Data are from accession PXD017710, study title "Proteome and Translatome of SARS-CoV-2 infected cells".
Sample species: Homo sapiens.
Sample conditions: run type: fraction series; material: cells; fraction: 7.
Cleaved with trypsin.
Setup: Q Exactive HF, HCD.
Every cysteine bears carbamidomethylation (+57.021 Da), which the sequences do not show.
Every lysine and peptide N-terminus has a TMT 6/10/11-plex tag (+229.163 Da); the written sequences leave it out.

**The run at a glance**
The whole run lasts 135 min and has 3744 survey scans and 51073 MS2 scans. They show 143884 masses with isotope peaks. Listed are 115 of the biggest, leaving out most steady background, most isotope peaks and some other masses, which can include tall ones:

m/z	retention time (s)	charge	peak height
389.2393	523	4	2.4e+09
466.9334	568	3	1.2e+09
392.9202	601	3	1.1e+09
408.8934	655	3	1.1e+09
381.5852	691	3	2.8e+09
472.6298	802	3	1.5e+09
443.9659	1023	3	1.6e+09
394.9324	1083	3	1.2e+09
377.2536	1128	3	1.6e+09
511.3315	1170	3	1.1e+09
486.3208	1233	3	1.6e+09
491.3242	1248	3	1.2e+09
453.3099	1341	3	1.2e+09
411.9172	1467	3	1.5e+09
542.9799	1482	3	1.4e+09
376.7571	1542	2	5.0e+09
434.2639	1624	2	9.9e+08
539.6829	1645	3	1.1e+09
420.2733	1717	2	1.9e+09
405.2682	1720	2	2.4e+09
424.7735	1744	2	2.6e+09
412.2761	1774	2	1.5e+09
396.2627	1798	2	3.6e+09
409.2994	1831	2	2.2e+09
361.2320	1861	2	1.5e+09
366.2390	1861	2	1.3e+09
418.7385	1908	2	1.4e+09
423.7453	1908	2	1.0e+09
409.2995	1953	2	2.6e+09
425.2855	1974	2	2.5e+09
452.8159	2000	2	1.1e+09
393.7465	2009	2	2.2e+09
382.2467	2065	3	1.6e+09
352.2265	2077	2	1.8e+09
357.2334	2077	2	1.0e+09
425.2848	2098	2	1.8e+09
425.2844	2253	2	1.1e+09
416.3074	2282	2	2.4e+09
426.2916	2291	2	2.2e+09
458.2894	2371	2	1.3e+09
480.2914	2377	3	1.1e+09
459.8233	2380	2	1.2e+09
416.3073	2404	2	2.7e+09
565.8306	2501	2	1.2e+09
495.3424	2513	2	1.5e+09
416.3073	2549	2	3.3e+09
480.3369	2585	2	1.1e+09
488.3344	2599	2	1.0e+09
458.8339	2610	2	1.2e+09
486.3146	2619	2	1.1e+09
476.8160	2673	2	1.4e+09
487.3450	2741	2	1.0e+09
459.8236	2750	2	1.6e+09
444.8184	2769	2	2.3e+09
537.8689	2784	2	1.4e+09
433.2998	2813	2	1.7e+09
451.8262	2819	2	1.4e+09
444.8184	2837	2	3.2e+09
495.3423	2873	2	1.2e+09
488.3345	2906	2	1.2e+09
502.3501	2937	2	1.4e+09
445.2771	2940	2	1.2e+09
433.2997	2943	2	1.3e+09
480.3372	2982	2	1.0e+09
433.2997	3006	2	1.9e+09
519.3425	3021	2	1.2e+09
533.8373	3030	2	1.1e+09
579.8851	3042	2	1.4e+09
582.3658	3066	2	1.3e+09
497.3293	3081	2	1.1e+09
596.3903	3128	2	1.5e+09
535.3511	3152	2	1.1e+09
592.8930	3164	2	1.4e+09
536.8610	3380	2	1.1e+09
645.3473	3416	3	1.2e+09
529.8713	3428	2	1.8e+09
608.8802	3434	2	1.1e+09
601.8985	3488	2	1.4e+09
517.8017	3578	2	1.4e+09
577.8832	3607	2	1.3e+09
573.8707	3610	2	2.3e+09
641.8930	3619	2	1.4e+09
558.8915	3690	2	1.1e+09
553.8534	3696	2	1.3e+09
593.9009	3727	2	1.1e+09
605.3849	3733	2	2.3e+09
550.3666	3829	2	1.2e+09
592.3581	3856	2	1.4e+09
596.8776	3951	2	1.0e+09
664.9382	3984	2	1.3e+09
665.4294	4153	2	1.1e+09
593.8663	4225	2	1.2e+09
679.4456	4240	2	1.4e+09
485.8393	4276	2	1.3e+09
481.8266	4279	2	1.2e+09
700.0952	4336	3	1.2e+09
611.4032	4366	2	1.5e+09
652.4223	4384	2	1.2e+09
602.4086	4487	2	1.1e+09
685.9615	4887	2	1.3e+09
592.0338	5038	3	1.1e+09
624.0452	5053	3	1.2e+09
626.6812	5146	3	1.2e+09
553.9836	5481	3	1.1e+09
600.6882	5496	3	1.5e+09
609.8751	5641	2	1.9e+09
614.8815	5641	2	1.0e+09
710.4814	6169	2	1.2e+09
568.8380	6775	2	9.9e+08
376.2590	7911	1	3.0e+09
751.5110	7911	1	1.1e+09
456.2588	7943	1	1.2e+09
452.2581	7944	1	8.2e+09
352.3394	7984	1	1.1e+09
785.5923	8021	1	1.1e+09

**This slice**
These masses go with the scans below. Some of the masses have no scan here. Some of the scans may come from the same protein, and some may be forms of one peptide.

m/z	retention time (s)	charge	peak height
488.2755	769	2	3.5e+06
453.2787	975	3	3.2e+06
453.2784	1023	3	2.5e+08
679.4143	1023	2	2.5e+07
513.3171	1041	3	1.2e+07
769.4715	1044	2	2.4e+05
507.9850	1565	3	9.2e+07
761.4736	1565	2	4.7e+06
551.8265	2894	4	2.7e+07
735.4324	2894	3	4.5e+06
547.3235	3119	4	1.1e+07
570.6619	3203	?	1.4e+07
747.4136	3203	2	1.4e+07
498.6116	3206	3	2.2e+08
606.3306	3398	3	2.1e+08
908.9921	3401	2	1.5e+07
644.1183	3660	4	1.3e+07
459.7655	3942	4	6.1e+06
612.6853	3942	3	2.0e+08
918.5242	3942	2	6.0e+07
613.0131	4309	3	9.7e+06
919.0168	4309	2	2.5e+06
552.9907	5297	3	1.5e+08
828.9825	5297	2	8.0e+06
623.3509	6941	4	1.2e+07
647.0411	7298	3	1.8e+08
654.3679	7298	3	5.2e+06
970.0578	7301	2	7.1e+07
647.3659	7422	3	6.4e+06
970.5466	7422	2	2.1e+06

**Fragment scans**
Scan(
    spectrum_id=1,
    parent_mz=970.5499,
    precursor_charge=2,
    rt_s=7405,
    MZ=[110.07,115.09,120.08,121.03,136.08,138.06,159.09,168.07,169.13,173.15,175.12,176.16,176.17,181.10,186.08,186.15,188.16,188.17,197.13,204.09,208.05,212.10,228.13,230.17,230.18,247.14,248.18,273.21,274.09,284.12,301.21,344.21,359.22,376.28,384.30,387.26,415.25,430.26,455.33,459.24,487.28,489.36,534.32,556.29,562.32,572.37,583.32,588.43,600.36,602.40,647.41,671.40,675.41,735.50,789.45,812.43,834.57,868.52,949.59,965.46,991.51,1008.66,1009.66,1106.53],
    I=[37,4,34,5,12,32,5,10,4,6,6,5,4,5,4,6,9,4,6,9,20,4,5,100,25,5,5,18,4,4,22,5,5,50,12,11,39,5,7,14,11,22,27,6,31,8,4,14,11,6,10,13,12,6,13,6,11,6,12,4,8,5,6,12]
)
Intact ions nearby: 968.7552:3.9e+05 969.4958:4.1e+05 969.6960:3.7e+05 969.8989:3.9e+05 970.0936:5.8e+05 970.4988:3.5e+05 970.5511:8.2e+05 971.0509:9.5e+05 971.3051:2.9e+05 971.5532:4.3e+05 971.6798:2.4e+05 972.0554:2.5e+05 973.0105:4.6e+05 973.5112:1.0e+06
Peak identities: 120.08 (immonium F) | 228.13 (internal-LN) | 230.17 (intact tag) | 247.14 (internal-VF) | 273.21 (a1) | 301.21 (b1) | 376.28 (y1) | 387.26 (a2) | 415.25 (b2) | 489.36 (y2) | 534.32 (a3) | 562.32 (b3) | 588.43 (y3) | 647.41 (a4) | 675.41 (b4) | 735.50 (y4) | 789.45 (b5) | 834.57 (y5) | 949.59 (y6) | 991.51 (b7) | 1106.53 (b8)
Possible peptides:
* ANFLNSN(+0.98)DVFVLK | 0.98
From: Villin-1 (VIL1, P09327)

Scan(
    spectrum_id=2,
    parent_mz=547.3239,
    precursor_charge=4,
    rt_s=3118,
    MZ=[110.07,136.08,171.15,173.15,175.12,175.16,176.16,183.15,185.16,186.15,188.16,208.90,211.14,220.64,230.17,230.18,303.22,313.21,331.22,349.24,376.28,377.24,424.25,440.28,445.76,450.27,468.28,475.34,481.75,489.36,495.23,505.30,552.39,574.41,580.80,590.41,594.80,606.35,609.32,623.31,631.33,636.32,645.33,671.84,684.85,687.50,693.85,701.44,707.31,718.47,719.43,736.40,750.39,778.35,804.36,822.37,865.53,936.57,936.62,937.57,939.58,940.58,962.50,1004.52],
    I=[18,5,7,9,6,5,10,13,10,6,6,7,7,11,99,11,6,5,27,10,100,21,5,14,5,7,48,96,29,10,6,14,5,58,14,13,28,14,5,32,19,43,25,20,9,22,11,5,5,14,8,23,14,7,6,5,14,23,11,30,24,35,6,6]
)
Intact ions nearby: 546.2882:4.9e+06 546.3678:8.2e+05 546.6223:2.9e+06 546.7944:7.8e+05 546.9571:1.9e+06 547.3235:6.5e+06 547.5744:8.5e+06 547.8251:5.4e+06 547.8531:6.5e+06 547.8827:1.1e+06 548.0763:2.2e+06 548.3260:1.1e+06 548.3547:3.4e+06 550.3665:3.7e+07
Peak identities: 110.07 (immonium H) | 183.15 (internal-PI-CO) | 211.14 (internal-PI) | 230.17 (intact tag) | 303.22 (a1) | 331.22 (b1) | 376.28 (y1) | 440.28 (a2) | 450.27 (b2-H2O) | 468.28 (b2) | 475.34 (y2) | 481.75 (b7++) | 495.23 (internal-PS(-18.01)GRD) | 574.41 (y3) | 594.80 (b9++) | 636.32 (b10-H2O++) | 645.33 (b10++) | 684.85 (b11-H2O++) | 687.50 (y4) | 693.85 (b11++) | 750.39 (b12++) | 962.50 (b7)
Possible peptides:
* THPS(-18.01)GRDPETPIIVVK | 0.75
* THPSGRD(-18.01)PETPIIVVK | 0.05
The site of the modification is ambiguous.
From: Villin-1 (VIL1, P09327)

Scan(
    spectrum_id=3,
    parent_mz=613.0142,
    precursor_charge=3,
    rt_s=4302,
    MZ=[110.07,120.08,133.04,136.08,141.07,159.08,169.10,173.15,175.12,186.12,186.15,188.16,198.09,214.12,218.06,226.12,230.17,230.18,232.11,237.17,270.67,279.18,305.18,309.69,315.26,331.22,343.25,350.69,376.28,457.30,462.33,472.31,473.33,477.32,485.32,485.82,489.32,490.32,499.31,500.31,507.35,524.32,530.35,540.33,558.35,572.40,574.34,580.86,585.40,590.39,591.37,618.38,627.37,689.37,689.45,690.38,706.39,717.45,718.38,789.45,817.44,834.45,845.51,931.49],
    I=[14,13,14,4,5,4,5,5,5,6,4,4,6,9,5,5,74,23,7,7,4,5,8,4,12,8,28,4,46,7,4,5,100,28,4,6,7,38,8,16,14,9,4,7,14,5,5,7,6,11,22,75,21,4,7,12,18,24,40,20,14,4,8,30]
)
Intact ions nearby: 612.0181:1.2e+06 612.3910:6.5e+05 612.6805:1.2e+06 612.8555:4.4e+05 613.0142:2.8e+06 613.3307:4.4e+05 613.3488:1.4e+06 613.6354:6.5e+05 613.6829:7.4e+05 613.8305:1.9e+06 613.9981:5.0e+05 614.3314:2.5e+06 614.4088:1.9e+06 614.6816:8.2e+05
Peak identities: 120.08 (immonium F) | 230.17 (intact tag) | 315.26 (a1) | 343.25 (b1) | 376.28 (y1) | 462.33 (a2) | 472.31 (b2-H2O) | 477.32 (y2) | 490.32 (b2) | 574.34 (y3-NH3) | 590.39 (a3) | 591.37 (y3) | 618.38 (b3) | 689.37 (y4-NH3) | 689.45 (a4) | 706.39 (y4) | 717.45 (b4) | 834.45 (y6) | 845.51 (b5)
Possible peptides:
* LFQVQGTGAN(+0.98)NTK | 0.98
From: Villin-1 (VIL1, P09327)

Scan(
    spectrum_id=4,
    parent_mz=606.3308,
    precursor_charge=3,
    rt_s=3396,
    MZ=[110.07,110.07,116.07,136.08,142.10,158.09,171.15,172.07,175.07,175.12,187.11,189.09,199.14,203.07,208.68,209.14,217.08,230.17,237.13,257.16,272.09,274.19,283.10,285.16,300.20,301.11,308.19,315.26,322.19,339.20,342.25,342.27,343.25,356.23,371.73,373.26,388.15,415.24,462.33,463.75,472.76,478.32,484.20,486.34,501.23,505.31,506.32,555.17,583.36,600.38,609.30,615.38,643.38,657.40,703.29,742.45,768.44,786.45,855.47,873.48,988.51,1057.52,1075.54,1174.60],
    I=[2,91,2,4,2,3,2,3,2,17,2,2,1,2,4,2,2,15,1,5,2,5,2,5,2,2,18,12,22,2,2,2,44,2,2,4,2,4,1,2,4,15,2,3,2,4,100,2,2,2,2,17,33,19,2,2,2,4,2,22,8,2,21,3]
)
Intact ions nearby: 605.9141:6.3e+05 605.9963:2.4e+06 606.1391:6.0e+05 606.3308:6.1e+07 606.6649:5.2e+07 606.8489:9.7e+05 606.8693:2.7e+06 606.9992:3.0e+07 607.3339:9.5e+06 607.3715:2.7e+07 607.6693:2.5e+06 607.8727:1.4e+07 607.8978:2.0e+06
Peak identities: 110.07 (immonium H) | 136.08 (immonium Y) | 158.09 (y1-NH3) | 171.15 (internal-VV-CO) | 172.07 (internal-GN) | 175.07 (internal-SD-CO) | 175.12 (y1) | 187.11 (internal-VS) | 189.09 (internal-SE-CO) | 199.14 (internal-VV) | 203.07 (internal-SD) | 209.14 (internal-HV-CO) | 217.08 (internal-SE) | 230.17 (intact tag) | 237.13 (internal-HV) | 257.16 (y2-NH3) | 274.19 (y2) | 283.10 (internal-EGN-H2O) | 285.16 (internal-GNL) | 301.11 (internal-EGN) | 315.26 (a1) | 322.19 (b3++) | 343.25 (b1) | 356.23 (y3-NH3) | 371.73 (b4++) | 373.26 (y3) | 388.15 (internal-SEGN) | 415.24 (b5++) | 463.75 (b6-H2O++) | 472.76 (b6++) | 478.32 (a2) | 486.34 (y4) | 506.32 (b2) | 583.36 (y5-NH3) | 600.38 (y5) | 609.30 (b9++) | 615.38 (a3) | 643.38 (b3) | 657.40 (y6) | 742.45 (b4) | 768.44 (y7-H2O) | 786.45 (y7) | 855.47 (y8-H2O) | 873.48 (y8) | 988.51 (y9) | 1057.52 (y10-H2O) | 1075.54 (y10) | 1174.60 (y11)
Possible peptides:
* LYHVSDSEGNLVVR | 0.99
From: Villin-1 (VIL1, P09327)

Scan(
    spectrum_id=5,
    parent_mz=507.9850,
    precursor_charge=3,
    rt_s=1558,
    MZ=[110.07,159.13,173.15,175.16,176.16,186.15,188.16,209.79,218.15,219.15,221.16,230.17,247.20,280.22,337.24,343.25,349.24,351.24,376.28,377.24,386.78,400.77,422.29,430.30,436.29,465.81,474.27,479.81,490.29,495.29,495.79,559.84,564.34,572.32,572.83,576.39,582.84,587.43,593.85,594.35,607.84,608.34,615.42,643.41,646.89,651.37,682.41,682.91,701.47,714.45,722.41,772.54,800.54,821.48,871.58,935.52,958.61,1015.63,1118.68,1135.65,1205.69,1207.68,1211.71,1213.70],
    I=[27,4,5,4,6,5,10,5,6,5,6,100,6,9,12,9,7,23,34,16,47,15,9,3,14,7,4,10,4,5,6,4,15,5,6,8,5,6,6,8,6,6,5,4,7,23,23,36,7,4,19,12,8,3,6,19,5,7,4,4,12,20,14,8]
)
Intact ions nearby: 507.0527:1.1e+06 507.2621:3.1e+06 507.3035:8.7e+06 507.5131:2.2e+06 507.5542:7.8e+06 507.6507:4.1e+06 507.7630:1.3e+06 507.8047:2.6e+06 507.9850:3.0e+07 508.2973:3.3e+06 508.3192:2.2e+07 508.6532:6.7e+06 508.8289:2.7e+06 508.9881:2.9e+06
Peak identities: 230.17 (intact tag) | 351.24 (b3++) | 376.28 (y1) | 400.77 (b4++) | 436.29 (b5++) | 479.81 (b6++) | 490.29 (y2-NH3) | 564.34 (y3) | 587.43 (b1) | 651.37 (y4) | 701.47 (b3) | 722.41 (y5) | 772.54 (a4) | 800.54 (b4) | 821.48 (y6) | 871.58 (b5) | 935.52 (y8) | 958.61 (b6) | 1015.63 (b7)
Possible peptides:
* KGGVASGMK | 0.99
From: Villin-1 (VIL1, P09327)

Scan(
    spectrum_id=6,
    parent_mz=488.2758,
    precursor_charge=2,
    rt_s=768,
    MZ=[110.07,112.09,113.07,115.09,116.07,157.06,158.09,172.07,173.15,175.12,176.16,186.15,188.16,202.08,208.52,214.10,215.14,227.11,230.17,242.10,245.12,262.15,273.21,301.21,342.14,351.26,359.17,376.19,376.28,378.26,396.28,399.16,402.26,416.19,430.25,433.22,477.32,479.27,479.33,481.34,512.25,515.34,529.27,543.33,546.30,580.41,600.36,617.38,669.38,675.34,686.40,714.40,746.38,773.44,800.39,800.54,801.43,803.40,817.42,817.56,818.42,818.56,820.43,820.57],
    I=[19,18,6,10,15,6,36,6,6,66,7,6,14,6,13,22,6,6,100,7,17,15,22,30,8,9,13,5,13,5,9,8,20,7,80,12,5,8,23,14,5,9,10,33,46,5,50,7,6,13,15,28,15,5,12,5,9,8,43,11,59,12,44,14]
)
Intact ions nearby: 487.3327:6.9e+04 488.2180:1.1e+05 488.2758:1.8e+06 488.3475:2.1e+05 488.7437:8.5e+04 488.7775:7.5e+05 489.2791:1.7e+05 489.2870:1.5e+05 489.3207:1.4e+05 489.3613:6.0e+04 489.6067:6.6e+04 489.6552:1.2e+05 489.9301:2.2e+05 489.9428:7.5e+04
Peak identities: 112.09 (immonium R-NH3) | 158.09 (y1-NH3) | 172.07 (internal-GN) | 175.12 (y1) | 202.08 (internal-NS) | 230.17 (intact tag) | 245.12 (y2-NH3) | 262.15 (y2) | 273.21 (a1) | 301.21 (b1) | 359.17 (y3-NH3) | 376.19 (y3) | 402.26 (a2) | 416.19 (y4-NH3) | 430.25 (b2) | 433.22 (y4) | 479.27 (parent-H2O++) | 515.34 (a3) | 529.27 (y5-NH3) | 543.33 (b3) | 546.30 (y5) | 600.36 (b4) | 675.34 (y6) | 686.40 (a5) | 714.40 (b5) | 773.44 (a6) | 801.43 (b6)
Possible peptides:
* AELGNSR | 0.99
From: Villin-1 (VIL1, P09327)

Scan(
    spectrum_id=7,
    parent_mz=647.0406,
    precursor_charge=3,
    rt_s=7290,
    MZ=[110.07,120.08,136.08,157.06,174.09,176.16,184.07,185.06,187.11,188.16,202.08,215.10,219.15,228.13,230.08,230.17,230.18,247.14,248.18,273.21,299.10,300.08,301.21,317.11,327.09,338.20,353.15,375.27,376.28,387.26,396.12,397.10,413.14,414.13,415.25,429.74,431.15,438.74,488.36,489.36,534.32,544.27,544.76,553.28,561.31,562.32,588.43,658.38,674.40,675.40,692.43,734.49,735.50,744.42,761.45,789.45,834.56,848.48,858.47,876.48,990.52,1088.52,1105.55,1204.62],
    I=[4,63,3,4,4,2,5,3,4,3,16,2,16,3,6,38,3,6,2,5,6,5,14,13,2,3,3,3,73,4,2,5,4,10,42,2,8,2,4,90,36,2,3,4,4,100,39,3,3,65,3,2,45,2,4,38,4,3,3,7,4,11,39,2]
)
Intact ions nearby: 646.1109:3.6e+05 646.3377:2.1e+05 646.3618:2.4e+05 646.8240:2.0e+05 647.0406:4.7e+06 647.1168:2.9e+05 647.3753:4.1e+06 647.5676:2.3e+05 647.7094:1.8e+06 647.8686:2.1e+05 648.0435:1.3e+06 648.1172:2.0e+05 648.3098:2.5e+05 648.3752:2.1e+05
Relative to scan 1, the neutral mass is about 0.99 Da lighter. Recurring here: scan 1's b3, b4, b5, y1, y2, y3, y4 and y5. Moved by the same mass: that scan's b7 to 990.52, b8 to 1105.55.
Peak identities: 120.08 (immonium F) | 174.09 (internal-NS-CO) | 184.07 (internal-NS-H2O) | 187.11 (internal-DV-CO) | 202.08 (internal-NS) | 215.10 (internal-DV) | 219.15 (internal-VF-CO) | 228.13 (internal-LN) | 230.08 (internal-ND) | 230.17 (intact tag) | 247.14 (internal-VF) | 273.21 (a1) | 299.10 (internal-SND-H2O) | 301.21 (b1) | 317.11 (internal-SND) | 376.28 (y1) | 387.26 (a2) | 415.25 (b2) | 431.15 (internal-NSND) | 489.36 (y2) | 534.32 (a3) | 562.32 (b3) | 588.43 (y3) | 658.38 (b4-NH3) | 675.40 (b4) | 735.50 (y4) | 761.45 (a5) | 789.45 (b5) | 834.56 (y5) | 848.48 (a6) | 858.47 (b6-H2O) | 876.48 (b6) | 990.52 (b7) | 1088.52 (b8-NH3) | 1105.55 (b8) | 1204.62 (b9)
Possible peptides:
* ANFLNSNDVFVLK | 0.99
From: Villin-1 (VIL1, P09327)

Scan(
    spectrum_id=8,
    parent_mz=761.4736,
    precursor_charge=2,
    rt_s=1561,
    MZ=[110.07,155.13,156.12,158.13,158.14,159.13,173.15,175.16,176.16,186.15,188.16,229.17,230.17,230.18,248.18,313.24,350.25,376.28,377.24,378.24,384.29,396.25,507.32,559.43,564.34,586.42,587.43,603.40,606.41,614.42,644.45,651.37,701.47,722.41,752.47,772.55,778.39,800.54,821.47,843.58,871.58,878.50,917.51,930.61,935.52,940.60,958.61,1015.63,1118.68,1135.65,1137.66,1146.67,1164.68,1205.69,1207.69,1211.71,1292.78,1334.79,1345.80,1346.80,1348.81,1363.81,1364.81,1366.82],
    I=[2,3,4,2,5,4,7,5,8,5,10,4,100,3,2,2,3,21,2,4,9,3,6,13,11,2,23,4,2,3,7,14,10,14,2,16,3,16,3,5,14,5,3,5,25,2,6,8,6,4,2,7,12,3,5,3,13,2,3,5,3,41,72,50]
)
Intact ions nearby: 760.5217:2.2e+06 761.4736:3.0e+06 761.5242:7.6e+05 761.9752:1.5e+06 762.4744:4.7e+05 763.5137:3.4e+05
The same neutral mass as scan 5, at another charge and at about the same time. Recurring here: that scan's b6, b7, y1, y3, y4, y5, y6 and y8.
Peak identities: 230.17 (intact tag) | 376.28 (y1) | 507.32 (y2) | 559.43 (a1) | 564.34 (y3) | 587.43 (b1) | 644.45 (b2) | 651.37 (y4) | 701.47 (b3) | 722.41 (y5) | 752.47 (parent-H2O++) | 772.55 (a4) | 800.54 (b4) | 821.47 (y6) | 843.58 (a5) | 871.58 (b5) | 878.50 (y7) | 917.51 (y8-H2O) | 930.61 (a6) | 935.52 (y8) | 940.60 (b6-H2O) | 958.61 (b6) | 1015.63 (b7) | 1118.68 (a8) | 1146.67 (b8)
Possible peptides:
* KGGVASGMK | 0.99
From: Villin-1 (VIL1, P09327)

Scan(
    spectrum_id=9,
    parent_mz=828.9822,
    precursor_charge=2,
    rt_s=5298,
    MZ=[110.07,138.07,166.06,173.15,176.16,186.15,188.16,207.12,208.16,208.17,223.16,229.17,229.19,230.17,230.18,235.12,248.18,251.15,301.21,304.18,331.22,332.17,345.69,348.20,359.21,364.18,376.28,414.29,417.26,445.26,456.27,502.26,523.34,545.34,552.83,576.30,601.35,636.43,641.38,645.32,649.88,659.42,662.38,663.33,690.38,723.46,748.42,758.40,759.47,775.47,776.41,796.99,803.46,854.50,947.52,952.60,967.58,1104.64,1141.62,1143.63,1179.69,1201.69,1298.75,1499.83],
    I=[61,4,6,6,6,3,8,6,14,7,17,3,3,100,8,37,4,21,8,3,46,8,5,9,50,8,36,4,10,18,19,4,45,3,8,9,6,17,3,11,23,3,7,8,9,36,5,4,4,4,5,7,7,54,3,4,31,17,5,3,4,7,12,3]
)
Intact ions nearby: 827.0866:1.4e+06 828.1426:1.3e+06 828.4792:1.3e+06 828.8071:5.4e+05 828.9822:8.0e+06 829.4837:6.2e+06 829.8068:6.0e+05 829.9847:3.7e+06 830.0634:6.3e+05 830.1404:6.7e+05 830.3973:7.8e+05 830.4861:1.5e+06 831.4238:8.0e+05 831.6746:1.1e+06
Peak identities: 110.07 (immonium H) | 207.12 (internal-PH-CO) | 223.16 (internal-HL-CO) | 230.17 (intact tag) | 235.12 (internal-PH) | 251.15 (internal-HL) | 331.22 (a1) | 332.17 (internal-PPH) | 348.20 (internal-PHL) | 359.21 (b1) | 376.28 (y1) | 445.26 (internal-PPHL) | 456.27 (b2) | 502.26 (b7-H2O++) | 523.34 (y2) | 552.83 (y7++) | 576.30 (internal-PPHLM) | 601.35 (y8++) | 636.43 (y3) | 649.88 (y9++) | 662.38 (a4) | 663.33 (internal-PPHLMS) | 690.38 (b4) | 723.46 (y4) | 775.47 (a5) | 803.46 (b5) | 854.50 (y5) | 967.58 (y6) | 1104.64 (y7) | 1201.69 (y8) | 1298.75 (y9)
Possible peptides:
* EPPHLMSIFK | 0.99
From: Villin-1 (VIL1, P09327)

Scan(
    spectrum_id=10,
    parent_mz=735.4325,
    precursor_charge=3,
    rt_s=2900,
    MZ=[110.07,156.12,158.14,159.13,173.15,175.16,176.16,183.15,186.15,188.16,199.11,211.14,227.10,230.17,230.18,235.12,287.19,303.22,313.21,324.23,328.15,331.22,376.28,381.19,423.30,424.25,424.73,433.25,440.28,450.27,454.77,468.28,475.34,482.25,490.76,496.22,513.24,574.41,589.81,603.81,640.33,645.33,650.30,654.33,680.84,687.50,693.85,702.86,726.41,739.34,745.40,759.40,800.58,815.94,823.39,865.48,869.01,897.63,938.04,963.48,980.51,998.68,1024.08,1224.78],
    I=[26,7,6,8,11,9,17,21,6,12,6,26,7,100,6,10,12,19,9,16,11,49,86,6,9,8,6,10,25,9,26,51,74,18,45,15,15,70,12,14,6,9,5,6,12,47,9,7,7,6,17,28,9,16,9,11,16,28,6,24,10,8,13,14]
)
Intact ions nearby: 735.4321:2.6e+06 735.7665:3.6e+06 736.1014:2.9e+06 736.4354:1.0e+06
Peak identities: 110.07 (immonium H) | 183.15 (internal-PI-CO) | 199.11 (internal-TP) | 211.14 (internal-PI) | 227.10 (internal-PE) | 230.17 (intact tag) | 235.12 (internal-HP) | 303.22 (a1) | 324.23 (internal-PII) | 328.15 (internal-PET) | 331.22 (b1) | 376.28 (y1) | 423.30 (internal-PIIV) | 424.73 (b6-NH3++) | 433.25 (b6++) | 440.28 (a2) | 450.27 (b2-H2O) | 468.28 (b2) | 475.34 (y2) | 482.25 (b7-NH3++) | 490.76 (b7++) | 513.24 (internal-PSGRD) | 574.41 (y3) | 603.81 (b9++) | 645.33 (b10-H2O++) | 654.33 (b10++) | 687.50 (y4) | 693.85 (b11-H2O++) | 702.86 (b11++) | 759.40 (b12++) | 800.58 (y5) | 815.94 (b13++) | 865.48 (b6) | 869.01 (y14++) | 897.63 (y6) | 963.48 (b7-NH3) | 980.51 (b7) | 998.68 (y7) | 1224.78 (y9)
Possible peptides:
* THPSGRDPETPIIVVK | 0.99
From: Villin-1 (VIL1, P09327)

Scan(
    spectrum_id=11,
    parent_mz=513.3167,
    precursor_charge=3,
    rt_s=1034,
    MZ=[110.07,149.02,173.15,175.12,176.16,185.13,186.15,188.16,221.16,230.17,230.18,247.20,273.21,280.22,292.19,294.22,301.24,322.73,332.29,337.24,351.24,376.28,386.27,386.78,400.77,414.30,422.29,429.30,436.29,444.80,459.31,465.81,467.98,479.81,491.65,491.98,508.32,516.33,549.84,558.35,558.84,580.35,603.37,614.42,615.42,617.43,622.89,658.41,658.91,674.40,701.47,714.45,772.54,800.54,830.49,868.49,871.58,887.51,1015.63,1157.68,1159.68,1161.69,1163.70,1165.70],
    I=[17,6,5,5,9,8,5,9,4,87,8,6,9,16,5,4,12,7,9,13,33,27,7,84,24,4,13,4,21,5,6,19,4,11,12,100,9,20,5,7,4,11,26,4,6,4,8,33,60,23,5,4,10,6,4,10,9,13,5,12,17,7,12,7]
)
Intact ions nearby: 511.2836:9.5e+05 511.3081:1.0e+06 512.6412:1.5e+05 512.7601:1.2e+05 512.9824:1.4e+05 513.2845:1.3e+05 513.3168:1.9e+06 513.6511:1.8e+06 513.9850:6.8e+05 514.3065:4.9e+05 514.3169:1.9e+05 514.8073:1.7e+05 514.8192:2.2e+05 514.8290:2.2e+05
Compared with scan 5, this peptide measures about 16.00 Da heavier. The peaks in common include that scan's b3++, b4, b4++, b5, b5++, b6++, b7 and y1.
Peak identities: 230.17 (intact tag) | 294.22 (b1++) | 322.73 (b2++) | 351.24 (b3++) | 376.28 (y1) | 400.77 (b4++) | 436.29 (b5++) | 459.31 (y2-CH4SO) | 479.81 (b6++) | 491.98 (parent-CH4SO+++) | 508.32 (b7++) | 516.33 (y3-CH4SO) | 603.37 (y4-CH4SO) | 674.40 (y5-CH4SO) | 701.47 (b3) | 772.54 (a4) | 800.54 (b4) | 830.49 (y7-CH4SO) | 871.58 (b5) | 887.51 (y8-CH4SO) | 1015.63 (b7)
Possible peptides:
* KGGVASGM(+15.99)K | 0.99
From: Villin-1 (VIL1, P09327)

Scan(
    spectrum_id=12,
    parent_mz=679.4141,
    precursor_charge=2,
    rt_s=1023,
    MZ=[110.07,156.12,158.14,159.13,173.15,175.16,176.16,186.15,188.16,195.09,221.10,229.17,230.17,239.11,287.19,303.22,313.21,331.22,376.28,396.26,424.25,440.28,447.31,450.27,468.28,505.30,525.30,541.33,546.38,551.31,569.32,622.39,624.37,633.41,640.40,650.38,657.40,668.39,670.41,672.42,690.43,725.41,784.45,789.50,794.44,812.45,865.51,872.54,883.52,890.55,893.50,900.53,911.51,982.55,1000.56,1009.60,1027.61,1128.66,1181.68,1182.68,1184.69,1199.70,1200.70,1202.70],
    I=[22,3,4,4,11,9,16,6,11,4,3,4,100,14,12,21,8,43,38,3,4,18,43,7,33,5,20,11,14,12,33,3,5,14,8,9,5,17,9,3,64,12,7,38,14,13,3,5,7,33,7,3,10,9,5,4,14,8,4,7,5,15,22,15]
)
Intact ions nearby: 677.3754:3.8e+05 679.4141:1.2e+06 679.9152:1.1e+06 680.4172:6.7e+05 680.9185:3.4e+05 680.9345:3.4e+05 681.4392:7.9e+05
Peak identities: 110.07 (immonium H) | 221.10 (internal-HT-H2O) | 230.17 (intact tag) | 239.11 (internal-HT) | 303.22 (a1) | 331.22 (b1) | 376.28 (y1) | 440.28 (a2) | 447.31 (y2) | 450.27 (b2-H2O) | 468.28 (b2) | 505.30 (y8-H2O++) | 541.33 (a3) | 546.38 (y3) | 551.31 (b3-H2O) | 569.32 (b3) | 633.41 (y4) | 640.40 (a4) | 650.38 (b4-H2O) | 668.39 (b4) | 670.41 (parent-H2O++) | 672.42 (y5-H2O) | 690.43 (y5) | 725.41 (b5) | 784.45 (a6) | 789.50 (y6) | 794.44 (b6-H2O) | 812.45 (b6) | 872.54 (y7-H2O) | 883.52 (a7) | 890.55 (y7) | 893.50 (b7-H2O) | 911.51 (b7) | 982.55 (b8) | 1009.60 (y8-H2O) | 1027.61 (y8)
Possible peptides:
* THTVGSVAK | 0.99
From: Villin-1 (VIL1, P09327)

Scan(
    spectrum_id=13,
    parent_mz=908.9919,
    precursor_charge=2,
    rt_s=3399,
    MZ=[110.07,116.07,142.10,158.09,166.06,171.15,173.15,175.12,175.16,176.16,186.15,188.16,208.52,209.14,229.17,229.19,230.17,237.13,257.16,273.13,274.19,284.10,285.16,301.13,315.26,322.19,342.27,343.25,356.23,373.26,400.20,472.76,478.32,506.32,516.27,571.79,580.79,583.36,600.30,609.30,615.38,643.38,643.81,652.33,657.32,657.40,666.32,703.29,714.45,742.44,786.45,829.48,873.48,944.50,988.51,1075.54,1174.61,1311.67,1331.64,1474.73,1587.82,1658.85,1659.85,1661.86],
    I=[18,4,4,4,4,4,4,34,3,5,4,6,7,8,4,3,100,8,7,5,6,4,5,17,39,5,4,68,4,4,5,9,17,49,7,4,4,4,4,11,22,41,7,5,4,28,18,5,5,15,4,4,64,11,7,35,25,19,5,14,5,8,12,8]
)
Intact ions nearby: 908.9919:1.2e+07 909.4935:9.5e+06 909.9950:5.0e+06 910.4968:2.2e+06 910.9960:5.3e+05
Same neutral mass as scan 4, at another charge and at about the same time. The peaks in common include that scan's y2, y3, y6, y7, y8, y9, y10 and y11.
Peak identities: 110.07 (immonium H) | 158.09 (y1-NH3) | 175.12 (y1) | 209.14 (internal-HV-CO) | 230.17 (intact tag) | 237.13 (internal-HV) | 257.16 (y2-NH3) | 273.13 (internal-YH-CO) | 274.19 (y2) | 285.16 (internal-GNL) | 301.13 (internal-YH) | 315.26 (a1) | 343.25 (b1) | 356.23 (y3-NH3) | 373.26 (y3) | 400.20 (internal-YHV) | 478.32 (a2) | 506.32 (b2) | 516.27 (b7++) | 571.79 (b8-H2O++) | 580.79 (b8++) | 583.36 (y5-NH3) | 600.30 (b9-H2O++) | 609.30 (b9++) | 615.38 (a3) | 643.38 (b3) | 657.32 (b10-H2O++) | 657.40 (y6) | 666.32 (b10++) | 714.45 (a4) | 742.44 (b4) | 786.45 (y7) | 829.48 (b5) | 873.48 (y8) | 944.50 (b6) | 988.51 (y9) | 1075.54 (y10) | 1174.61 (y11) | 1311.67 (y12) | 1331.64 (b10) | 1474.73 (y13)
Possible peptides:
* LYHVSDSEGNLVVR | 0.99
From: Villin-1 (VIL1, P09327)

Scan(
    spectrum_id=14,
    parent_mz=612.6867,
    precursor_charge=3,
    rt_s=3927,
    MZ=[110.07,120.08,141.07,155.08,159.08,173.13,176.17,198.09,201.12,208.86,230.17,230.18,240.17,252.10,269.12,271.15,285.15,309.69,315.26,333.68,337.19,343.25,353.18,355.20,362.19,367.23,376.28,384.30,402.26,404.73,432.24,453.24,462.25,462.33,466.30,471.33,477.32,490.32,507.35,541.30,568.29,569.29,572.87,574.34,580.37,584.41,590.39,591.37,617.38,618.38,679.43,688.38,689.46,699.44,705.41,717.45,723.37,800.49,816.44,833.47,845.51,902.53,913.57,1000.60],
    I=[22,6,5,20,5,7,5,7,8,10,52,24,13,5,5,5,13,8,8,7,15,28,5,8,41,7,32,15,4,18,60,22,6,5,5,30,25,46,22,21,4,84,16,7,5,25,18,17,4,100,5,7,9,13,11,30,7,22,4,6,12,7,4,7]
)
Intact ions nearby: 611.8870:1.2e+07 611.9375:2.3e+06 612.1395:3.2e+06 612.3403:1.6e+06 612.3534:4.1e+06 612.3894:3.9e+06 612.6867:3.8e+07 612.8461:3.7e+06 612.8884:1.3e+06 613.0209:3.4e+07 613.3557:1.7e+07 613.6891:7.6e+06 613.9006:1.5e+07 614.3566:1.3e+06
Relative to scan 3, the neutral mass is about 0.98 Da lighter. The peaks in common include scan 3's b1, b2, b3, b4, b5, y1, y2 and y3. Moved by the same mass: that scan's y4 to 705.41, y6 to 833.47.
Peak identities: 120.08 (immonium F) | 230.17 (intact tag) | 315.26 (a1) | 343.25 (b1) | 376.28 (y1) | 462.33 (a2) | 477.32 (y2) | 490.32 (b2) | 574.34 (y3-NH3) | 590.39 (a3) | 591.37 (y3) | 618.38 (b3) | 688.38 (y4-NH3) | 689.46 (a4) | 699.44 (b4-H2O) | 705.41 (y4) | 717.45 (b4) | 816.44 (y6-NH3) | 833.47 (y6) | 845.51 (b5) | 902.53 (b6)
Possible peptides:
* LFQVQGTGANNTK | 0.99
From: Villin-1 (VIL1, P09327)

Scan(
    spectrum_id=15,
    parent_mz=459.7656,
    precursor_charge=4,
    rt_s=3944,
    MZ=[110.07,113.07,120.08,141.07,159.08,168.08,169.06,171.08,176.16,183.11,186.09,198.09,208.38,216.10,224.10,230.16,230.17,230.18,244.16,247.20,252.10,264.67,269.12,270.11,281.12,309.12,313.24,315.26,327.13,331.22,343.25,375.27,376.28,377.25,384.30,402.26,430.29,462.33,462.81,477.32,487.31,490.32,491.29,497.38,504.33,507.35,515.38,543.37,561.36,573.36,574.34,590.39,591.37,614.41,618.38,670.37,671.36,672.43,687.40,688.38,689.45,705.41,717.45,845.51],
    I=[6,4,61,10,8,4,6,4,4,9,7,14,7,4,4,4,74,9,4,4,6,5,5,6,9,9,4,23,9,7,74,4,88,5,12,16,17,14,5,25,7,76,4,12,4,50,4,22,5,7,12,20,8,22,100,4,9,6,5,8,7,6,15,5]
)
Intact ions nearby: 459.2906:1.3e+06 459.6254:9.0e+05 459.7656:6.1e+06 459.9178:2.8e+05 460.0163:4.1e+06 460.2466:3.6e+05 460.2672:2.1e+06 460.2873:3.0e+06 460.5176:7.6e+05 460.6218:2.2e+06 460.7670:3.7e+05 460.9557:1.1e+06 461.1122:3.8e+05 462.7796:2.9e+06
Same neutral mass as scan 14, in a different charge state and at about the same time. Recurring here: scan 14's b2, b3, b4, b5, y1, y2, y3 and y4.
Peak identities: 120.08 (immonium F) | 141.07 (internal-GT-H2O) | 159.08 (internal-GT) | 186.09 (internal-QG) | 198.09 (internal-NT-H2O) | 216.10 (internal-NT) | 230.16 (y2-H2O++) | 230.17 (intact tag) | 315.26 (a1) | 343.25 (b1) | 376.28 (y1) | 462.33 (a2) | 477.32 (y2) | 490.32 (b2) | 573.36 (y3-H2O) | 574.34 (y3-NH3) | 590.39 (a3) | 591.37 (y3) | 618.38 (b3) | 687.40 (y4-H2O) | 688.38 (y4-NH3) | 689.45 (a4) | 705.41 (y4) | 717.45 (b4) | 845.51 (b5)
Possible peptides:
* LFQVQGTGANNTK | 0.99
From: Villin-1 (VIL1, P09327)

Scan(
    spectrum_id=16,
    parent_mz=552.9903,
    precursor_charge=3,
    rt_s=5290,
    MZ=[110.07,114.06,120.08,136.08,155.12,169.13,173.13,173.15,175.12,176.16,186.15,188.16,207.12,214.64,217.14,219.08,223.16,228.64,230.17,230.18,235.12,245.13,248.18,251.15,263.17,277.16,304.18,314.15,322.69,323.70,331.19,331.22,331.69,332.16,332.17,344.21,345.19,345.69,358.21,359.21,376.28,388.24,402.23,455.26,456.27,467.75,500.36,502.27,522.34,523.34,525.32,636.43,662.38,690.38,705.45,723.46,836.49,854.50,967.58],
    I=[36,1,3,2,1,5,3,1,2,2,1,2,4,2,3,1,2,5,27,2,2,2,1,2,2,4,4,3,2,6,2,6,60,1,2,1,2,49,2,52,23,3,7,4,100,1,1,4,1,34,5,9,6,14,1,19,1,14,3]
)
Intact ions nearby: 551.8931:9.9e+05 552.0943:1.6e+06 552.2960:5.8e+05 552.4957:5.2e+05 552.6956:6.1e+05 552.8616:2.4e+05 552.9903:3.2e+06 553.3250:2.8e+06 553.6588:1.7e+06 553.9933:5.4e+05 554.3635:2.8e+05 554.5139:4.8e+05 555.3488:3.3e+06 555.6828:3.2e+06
The same neutral mass as scan 9, in a different charge state and at about the same time. Recurring here: scan 9's b2, b4, y1, y2, y3, y4, y5 and y6.
Peak identities: 110.07 (immonium H) | 120.08 (immonium F) | 207.12 (internal-PH-CO) | 217.14 (internal-LM-CO) | 219.08 (internal-MS) | 223.16 (internal-HL-CO) | 230.17 (intact tag) | 235.12 (internal-PH) | 245.13 (internal-LM) | 251.15 (internal-HL) | 314.15 (internal-LMS-H2O) | 331.22 (a1) | 332.16 (internal-LMS) | 332.17 (internal-PPH) | 345.69 (b4++) | 359.21 (b1) | 376.28 (y1) | 402.23 (b5++) | 456.27 (b2) | 467.75 (b6++) | 502.27 (b7-H2O++) | 523.34 (y2) | 525.32 (a3) | 636.43 (y3) | 662.38 (a4) | 690.38 (b4) | 705.45 (y4-H2O) | 723.46 (y4) | 836.49 (y5-H2O) | 854.50 (y5) | 967.58 (y6)
Possible peptides:
* EPPHLMSIFK | 0.99
From: Villin-1 (VIL1, P09327)

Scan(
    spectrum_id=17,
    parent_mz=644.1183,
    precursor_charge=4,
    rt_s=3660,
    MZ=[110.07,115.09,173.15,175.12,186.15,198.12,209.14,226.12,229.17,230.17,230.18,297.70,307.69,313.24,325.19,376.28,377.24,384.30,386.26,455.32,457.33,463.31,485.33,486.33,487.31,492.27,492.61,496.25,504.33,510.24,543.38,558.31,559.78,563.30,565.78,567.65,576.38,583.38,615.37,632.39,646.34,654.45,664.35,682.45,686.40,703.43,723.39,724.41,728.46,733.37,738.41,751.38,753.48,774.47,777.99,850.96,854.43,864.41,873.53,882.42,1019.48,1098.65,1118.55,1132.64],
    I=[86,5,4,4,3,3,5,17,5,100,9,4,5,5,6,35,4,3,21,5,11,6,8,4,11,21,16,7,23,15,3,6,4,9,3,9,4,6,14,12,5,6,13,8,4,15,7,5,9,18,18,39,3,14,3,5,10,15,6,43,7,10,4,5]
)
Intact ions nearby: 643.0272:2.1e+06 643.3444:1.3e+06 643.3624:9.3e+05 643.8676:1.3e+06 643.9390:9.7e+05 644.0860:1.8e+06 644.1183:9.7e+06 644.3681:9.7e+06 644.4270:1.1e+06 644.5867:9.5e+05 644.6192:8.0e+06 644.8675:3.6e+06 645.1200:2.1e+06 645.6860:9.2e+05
Peak identities: 110.07 (immonium H) | 198.12 (internal-PQ-CO) | 226.12 (internal-PQ) | 230.17 (intact tag) | 325.19 (internal-PQV) | 376.28 (y1) | 377.24 (b1) | 455.32 (internal-KP) | 457.33 (internal-VK) | 486.33 (y2-H2O) | 487.31 (y2-NH3) | 492.27 (b2) | 492.61 (b9+++) | 504.33 (y2) | 510.24 (b7++) | 559.78 (b8++) | 563.30 (b3) | 567.65 (b11+++) | 583.38 (internal-KPQ) | 615.37 (y3-NH3) | 632.39 (y3) | 646.34 (b4-H2O) | 664.35 (b4) | 682.45 (internal-VKPQ) | 686.40 (y4-NH3) | 703.43 (y4) | 723.39 (a5) | 728.46 (y9++) | 733.37 (b5-H2O) | 738.41 (b9++) | 751.38 (b5) | 774.47 (y5) | 777.99 (y10++) | 850.96 (b11++) | 854.43 (a6) | 864.41 (b6-H2O) | 873.53 (y6) | 882.42 (b6) | 1019.48 (b7) | 1098.65 (y8) | 1118.55 (b8)
Possible peptides:
* FDATSMHVKPQVAAQQK | 0.99
From: Villin-1 (VIL1, P09327)

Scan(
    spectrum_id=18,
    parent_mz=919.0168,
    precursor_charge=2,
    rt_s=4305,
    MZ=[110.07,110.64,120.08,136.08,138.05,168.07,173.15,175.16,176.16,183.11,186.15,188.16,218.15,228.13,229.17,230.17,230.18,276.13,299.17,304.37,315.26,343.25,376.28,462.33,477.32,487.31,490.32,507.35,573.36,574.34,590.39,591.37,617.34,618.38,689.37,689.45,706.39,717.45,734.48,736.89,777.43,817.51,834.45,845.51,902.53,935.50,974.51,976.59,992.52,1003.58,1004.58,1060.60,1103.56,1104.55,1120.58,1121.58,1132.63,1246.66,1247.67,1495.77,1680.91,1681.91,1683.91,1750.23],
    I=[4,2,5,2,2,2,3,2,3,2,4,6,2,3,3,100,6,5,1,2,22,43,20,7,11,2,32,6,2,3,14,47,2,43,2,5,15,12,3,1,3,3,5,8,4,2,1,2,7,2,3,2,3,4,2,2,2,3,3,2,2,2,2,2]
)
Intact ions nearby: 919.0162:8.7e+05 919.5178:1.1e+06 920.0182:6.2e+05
The same neutral mass as scan 3, in a different charge state and at about the same time. The peaks in common include that scan's b3, b4, b5, y1, y2, y3, y4 and y6.
Peak identities: 120.08 (immonium F) | 228.13 (internal-QV) | 230.17 (intact tag) | 276.13 (internal-FQ) | 315.26 (a1) | 343.25 (b1) | 376.28 (y1) | 462.33 (a2) | 477.32 (y2) | 490.32 (b2) | 573.36 (y3-H2O) | 574.34 (y3-NH3) | 590.39 (a3) | 591.37 (y3) | 618.38 (b3) | 689.37 (y4-NH3) | 689.45 (a4) | 706.39 (y4) | 717.45 (b4) | 777.43 (y5) | 817.51 (a5) | 834.45 (y6) | 845.51 (b5) | 902.53 (b6) | 935.50 (y7) | 974.51 (y8-H2O) | 992.52 (y8) | 1003.58 (b7) | 1060.60 (b8) | 1103.56 (y9-NH3) | 1104.55 (y9-NH3 M+1) | 1120.58 (y9) | 1121.58 (y9 M+1) | 1246.66 (b10) | 1247.67 (b10 M+1)
Possible peptides:
* LFQVQGTGAN(+0.98)NTK | 0.99
From: Villin-1 (VIL1, P09327)

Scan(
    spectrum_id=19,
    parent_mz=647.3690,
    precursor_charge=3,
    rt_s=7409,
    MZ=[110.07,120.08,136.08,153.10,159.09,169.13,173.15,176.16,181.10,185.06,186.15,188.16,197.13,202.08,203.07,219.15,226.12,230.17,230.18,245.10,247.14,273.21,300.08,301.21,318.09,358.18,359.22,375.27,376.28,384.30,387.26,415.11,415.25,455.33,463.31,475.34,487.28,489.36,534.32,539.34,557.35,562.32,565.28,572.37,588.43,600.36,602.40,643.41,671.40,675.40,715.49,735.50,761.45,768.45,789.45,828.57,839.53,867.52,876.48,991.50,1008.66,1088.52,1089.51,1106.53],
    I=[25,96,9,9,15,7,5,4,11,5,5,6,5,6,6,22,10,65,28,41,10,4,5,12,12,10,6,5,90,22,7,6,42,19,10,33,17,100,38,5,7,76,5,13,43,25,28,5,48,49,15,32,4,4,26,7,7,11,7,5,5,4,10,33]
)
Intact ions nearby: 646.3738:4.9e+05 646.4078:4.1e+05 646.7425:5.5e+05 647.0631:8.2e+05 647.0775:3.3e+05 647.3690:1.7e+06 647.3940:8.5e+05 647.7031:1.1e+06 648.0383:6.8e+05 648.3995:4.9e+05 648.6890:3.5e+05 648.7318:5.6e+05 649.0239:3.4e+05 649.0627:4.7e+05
The same neutral mass as scan 1, in a different charge state and at about the same time. Recurring here: scan 1's b4, b5, b7, b8, y1, y2, y3 and y4.
Peak identities: 120.08 (immonium F) | 185.06 (internal-SN(+0.98)-H2O) | 202.08 (internal-NS) | 203.07 (internal-SN(+0.98)) | 219.15 (internal-VF-CO) | 230.17 (intact tag) | 247.14 (internal-VF) | 273.21 (a1) | 300.08 (internal-SN(+0.98)D-H2O) | 301.21 (b1) | 318.09 (internal-SN(+0.98)D) | 376.28 (y1) | 387.26 (a2) | 415.25 (b2) | 489.36 (y2) | 534.32 (a3) | 562.32 (b3) | 588.43 (y3) | 675.40 (b4) | 735.50 (y4) | 761.45 (a5) | 789.45 (b5) | 876.48 (b6) | 991.50 (b7) | 1088.52 (b8-H2O) | 1089.51 (b8-NH3) | 1106.53 (b8)
Possible peptides:
* ANFLNSN(+0.98)DVFVLK | 0.99
From: Villin-1 (VIL1, P09327)

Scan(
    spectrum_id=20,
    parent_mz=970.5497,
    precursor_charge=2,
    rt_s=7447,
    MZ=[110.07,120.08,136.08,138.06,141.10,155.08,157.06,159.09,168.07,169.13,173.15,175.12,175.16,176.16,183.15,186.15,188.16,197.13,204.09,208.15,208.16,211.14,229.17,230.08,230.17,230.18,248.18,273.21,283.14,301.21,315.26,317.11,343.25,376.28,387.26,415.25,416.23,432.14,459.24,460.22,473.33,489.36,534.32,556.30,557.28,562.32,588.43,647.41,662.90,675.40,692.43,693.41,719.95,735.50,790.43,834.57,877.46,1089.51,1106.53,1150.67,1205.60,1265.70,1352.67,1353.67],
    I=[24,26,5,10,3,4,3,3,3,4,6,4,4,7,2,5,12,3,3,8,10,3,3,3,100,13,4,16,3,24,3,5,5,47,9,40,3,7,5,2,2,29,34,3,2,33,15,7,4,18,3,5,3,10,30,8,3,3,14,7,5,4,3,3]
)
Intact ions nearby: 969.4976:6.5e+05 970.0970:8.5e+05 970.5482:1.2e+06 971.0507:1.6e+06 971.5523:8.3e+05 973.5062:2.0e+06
The same neutral mass as scan 19, in a different charge state. A modification may sit on another residue here, which would move the fragments between the two sites. The peaks in common include that scan's b2, b3, b4, b8, y1, y2, y3 and y4.
Peak identities: 120.08 (immonium F) | 230.08 (internal-ND) | 230.17 (intact tag) | 273.21 (a1) | 301.21 (b1) | 317.11 (internal-N(+0.98)SN) | 376.28 (y1) | 387.26 (a2) | 415.25 (b2) | 432.14 (internal-N(+0.98)SND) | 489.36 (y2) | 534.32 (a3) | 562.32 (b3) | 588.43 (y3) | 647.41 (a4) | 675.40 (b4) | 735.50 (y4) | 790.43 (b5) | 834.57 (y5) | 877.46 (b6) | 1089.51 (b8-NH3) | 1106.53 (b8) | 1150.67 (y8) | 1205.60 (b9) | 1265.70 (y9) | 1352.67 (b10) | 1353.67 (b10 M+1)
Possible peptides:
* ANFLN(+0.98)SNDVFVLK | 0.99
From: Villin-1 (VIL1, P09327)

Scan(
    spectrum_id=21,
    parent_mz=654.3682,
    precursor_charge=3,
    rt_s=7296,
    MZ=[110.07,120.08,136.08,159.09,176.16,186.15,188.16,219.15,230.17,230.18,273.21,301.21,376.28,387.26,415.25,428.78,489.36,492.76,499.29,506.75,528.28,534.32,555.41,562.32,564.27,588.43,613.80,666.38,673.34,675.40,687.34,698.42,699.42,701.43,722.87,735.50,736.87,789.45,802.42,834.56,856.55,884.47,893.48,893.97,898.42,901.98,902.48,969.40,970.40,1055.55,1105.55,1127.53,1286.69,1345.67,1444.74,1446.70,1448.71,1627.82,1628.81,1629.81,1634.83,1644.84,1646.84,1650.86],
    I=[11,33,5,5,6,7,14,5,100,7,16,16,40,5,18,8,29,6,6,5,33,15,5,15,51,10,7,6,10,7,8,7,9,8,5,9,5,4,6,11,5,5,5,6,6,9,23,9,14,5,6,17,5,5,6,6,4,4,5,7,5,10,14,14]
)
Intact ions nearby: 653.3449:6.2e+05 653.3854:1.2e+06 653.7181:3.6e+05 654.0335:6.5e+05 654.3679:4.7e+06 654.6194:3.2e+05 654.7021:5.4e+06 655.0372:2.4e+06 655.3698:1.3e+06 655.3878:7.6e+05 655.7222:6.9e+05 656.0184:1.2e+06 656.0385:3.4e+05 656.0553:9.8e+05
Compared with scan 7, this peptide measures about 21.98 Da heavier. Shared peaks include scan 7's b3, b4, b5, y1, y2, y3, y4 and y5. Shifted by that mass: that scan's b8 to 1127.53.
Peak identities: 120.08 (immonium F) | 230.17 (intact tag) | 273.21 (a1) | 301.21 (b1) | 376.28 (y1) | 387.26 (a2) | 415.25 (b2) | 489.36 (y2) | 534.32 (a3) | 562.32 (b3) | 588.43 (y3) | 675.40 (b4) | 735.50 (y4) | 789.45 (b5) | 834.56 (y5) | 1127.53 (b8) | 1286.69 (y9)
Possible peptides:
* ANFLNSNDVFVLK + a sodium ion in place of a proton (+21.982 Da) (site open) | 0.90
From: Villin-1 (VIL1, P09327)

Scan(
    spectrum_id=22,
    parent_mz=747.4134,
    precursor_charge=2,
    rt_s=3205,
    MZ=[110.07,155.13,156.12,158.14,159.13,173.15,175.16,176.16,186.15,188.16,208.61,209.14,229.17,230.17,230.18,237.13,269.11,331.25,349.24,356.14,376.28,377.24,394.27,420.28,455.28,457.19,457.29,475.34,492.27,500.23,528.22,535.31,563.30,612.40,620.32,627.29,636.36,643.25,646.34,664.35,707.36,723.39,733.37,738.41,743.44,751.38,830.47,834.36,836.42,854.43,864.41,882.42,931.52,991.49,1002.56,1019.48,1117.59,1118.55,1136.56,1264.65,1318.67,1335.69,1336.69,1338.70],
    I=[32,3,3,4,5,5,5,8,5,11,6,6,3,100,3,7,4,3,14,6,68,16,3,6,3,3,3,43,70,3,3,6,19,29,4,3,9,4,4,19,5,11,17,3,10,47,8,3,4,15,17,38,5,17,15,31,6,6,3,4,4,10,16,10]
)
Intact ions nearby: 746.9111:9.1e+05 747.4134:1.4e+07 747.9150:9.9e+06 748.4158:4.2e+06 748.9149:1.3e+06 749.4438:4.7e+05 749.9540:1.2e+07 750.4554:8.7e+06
Against scan 17, this peptide measures about 1079.63 Da lighter. Recurring here: that scan's b2, b3, b4, b5, b6, b7, b8 and y1.
Peak identities: 110.07 (immonium H) | 209.14 (internal-HV-CO) | 230.17 (intact tag) | 237.13 (internal-HV) | 269.11 (internal-MH) | 349.24 (a1) | 356.14 (internal-SMH) | 376.28 (y1) | 377.24 (b1) | 457.19 (internal-TSMH) | 475.34 (y2) | 492.27 (b2) | 535.31 (a3) | 563.30 (b3) | 612.40 (y3) | 636.36 (a4) | 646.34 (b4-H2O) | 664.35 (b4) | 723.39 (a5) | 733.37 (b5-H2O) | 738.41 (parent-H2O++) | 743.44 (y4) | 751.38 (b5) | 830.47 (y5) | 854.43 (a6) | 864.41 (b6-H2O) | 882.42 (b6) | 931.52 (y6) | 991.49 (a7) | 1002.56 (y7) | 1019.48 (b7) | 1117.59 (y8) | 1118.55 (b8)
Possible peptides:
* FDATSMHVK | 0.99
From: Villin-1 (VIL1, P09327)

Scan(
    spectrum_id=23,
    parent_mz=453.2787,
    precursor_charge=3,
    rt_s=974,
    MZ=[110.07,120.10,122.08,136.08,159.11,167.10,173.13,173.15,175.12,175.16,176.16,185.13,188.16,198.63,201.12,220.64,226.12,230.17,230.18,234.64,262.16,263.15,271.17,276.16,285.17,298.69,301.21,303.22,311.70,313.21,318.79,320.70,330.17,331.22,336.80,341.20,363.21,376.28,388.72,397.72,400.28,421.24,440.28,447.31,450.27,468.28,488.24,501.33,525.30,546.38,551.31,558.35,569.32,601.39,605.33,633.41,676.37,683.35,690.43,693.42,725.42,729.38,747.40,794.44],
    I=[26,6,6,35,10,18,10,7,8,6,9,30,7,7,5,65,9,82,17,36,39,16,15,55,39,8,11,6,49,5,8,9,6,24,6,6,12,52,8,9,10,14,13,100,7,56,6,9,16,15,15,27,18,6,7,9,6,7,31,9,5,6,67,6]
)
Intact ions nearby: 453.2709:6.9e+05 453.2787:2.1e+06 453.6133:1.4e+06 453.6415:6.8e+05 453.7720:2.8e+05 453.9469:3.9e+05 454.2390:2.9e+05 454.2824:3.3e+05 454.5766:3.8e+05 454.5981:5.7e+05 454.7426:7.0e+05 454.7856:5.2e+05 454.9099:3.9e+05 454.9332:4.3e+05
Same neutral mass as scan 12, in a different charge state. Shared peaks include that scan's b2, b3, b5, y1, y2, y3, y4 and y5.
Peak identities: 110.07 (immonium H) | 173.13 (internal-TV-CO) | 201.12 (internal-TV) | 230.17 (intact tag) | 234.64 (b2++) | 276.16 (b3-H2O++) | 285.17 (b3++) | 303.22 (a1) | 331.22 (b1) | 363.21 (b5++) | 376.28 (y1) | 397.72 (b6-H2O++) | 440.28 (a2) | 447.31 (y2) | 450.27 (b2-H2O) | 468.28 (b2) | 546.38 (y3) | 551.31 (b3-H2O) | 569.32 (b3) | 633.41 (y4) | 690.43 (y5) | 725.42 (b5) | 794.44 (b6-H2O)
Possible peptides:
* THTVGSVAK | 0.99
From: Villin-1 (VIL1, P09327)

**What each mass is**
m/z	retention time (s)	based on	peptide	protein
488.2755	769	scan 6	AELGNSR	VIL1
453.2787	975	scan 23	THTVGSVAK	VIL1
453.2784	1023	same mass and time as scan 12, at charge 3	THTVGSVAK	VIL1
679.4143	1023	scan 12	THTVGSVAK	VIL1
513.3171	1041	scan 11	KGGVASGM(+15.99)K	VIL1
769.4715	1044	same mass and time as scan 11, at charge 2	KGGVASGM(+15.99)K	VIL1
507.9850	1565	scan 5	KGGVASGMK	VIL1
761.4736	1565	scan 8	KGGVASGMK	VIL1
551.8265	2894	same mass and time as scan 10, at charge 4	THPSGRDPETPIIVVK	VIL1
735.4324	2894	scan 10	THPSGRDPETPIIVVK	VIL1
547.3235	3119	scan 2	THPS(-18.01)GRDPETPIIVVK (site uncertain)	VIL1
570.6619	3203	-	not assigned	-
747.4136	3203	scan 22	FDATSMHVK	VIL1
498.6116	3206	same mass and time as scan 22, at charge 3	FDATSMHVK	VIL1
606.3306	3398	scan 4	LYHVSDSEGNLVVR	VIL1
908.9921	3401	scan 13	LYHVSDSEGNLVVR	VIL1
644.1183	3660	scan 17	FDATSMHVKPQVAAQQK	VIL1
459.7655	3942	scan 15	LFQVQGTGANNTK	VIL1
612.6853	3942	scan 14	LFQVQGTGANNTK	VIL1
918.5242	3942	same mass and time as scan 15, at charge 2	LFQVQGTGANNTK	VIL1
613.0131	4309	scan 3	LFQVQGTGAN(+0.98)NTK	VIL1
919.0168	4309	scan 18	LFQVQGTGAN(+0.98)NTK	VIL1
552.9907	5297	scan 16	EPPHLMSIFK	VIL1
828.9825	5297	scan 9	EPPHLMSIFK	VIL1
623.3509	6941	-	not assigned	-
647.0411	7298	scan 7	ANFLNSNDVFVLK	VIL1
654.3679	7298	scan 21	ANFLNSNDVFVLK with a sodium ion in place of a proton (+21.982 Da) (unlocalised)	VIL1
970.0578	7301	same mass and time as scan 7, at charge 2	ANFLNSNDVFVLK	VIL1
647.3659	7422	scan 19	ANFLNSN(+0.98)DVFVLK	VIL1
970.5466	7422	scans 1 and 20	ANFLN(+0.98)SNDVFVLK	VIL1

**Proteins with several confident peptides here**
- Scans 1, 2, 3, 4, 5, 6, 7, 8, 9, 10, 11, 12, 13, 14, 15, 16, 17, 18, 19, 20, 21, 22 and 23: 10 peptides of Villin-1 (VIL1, P09327). These scans cover residues 119-127, 255-268, 361-369, 375-391, 484-493, 517-529, 537-549, 684-699 and 730-736 of its 827 residues.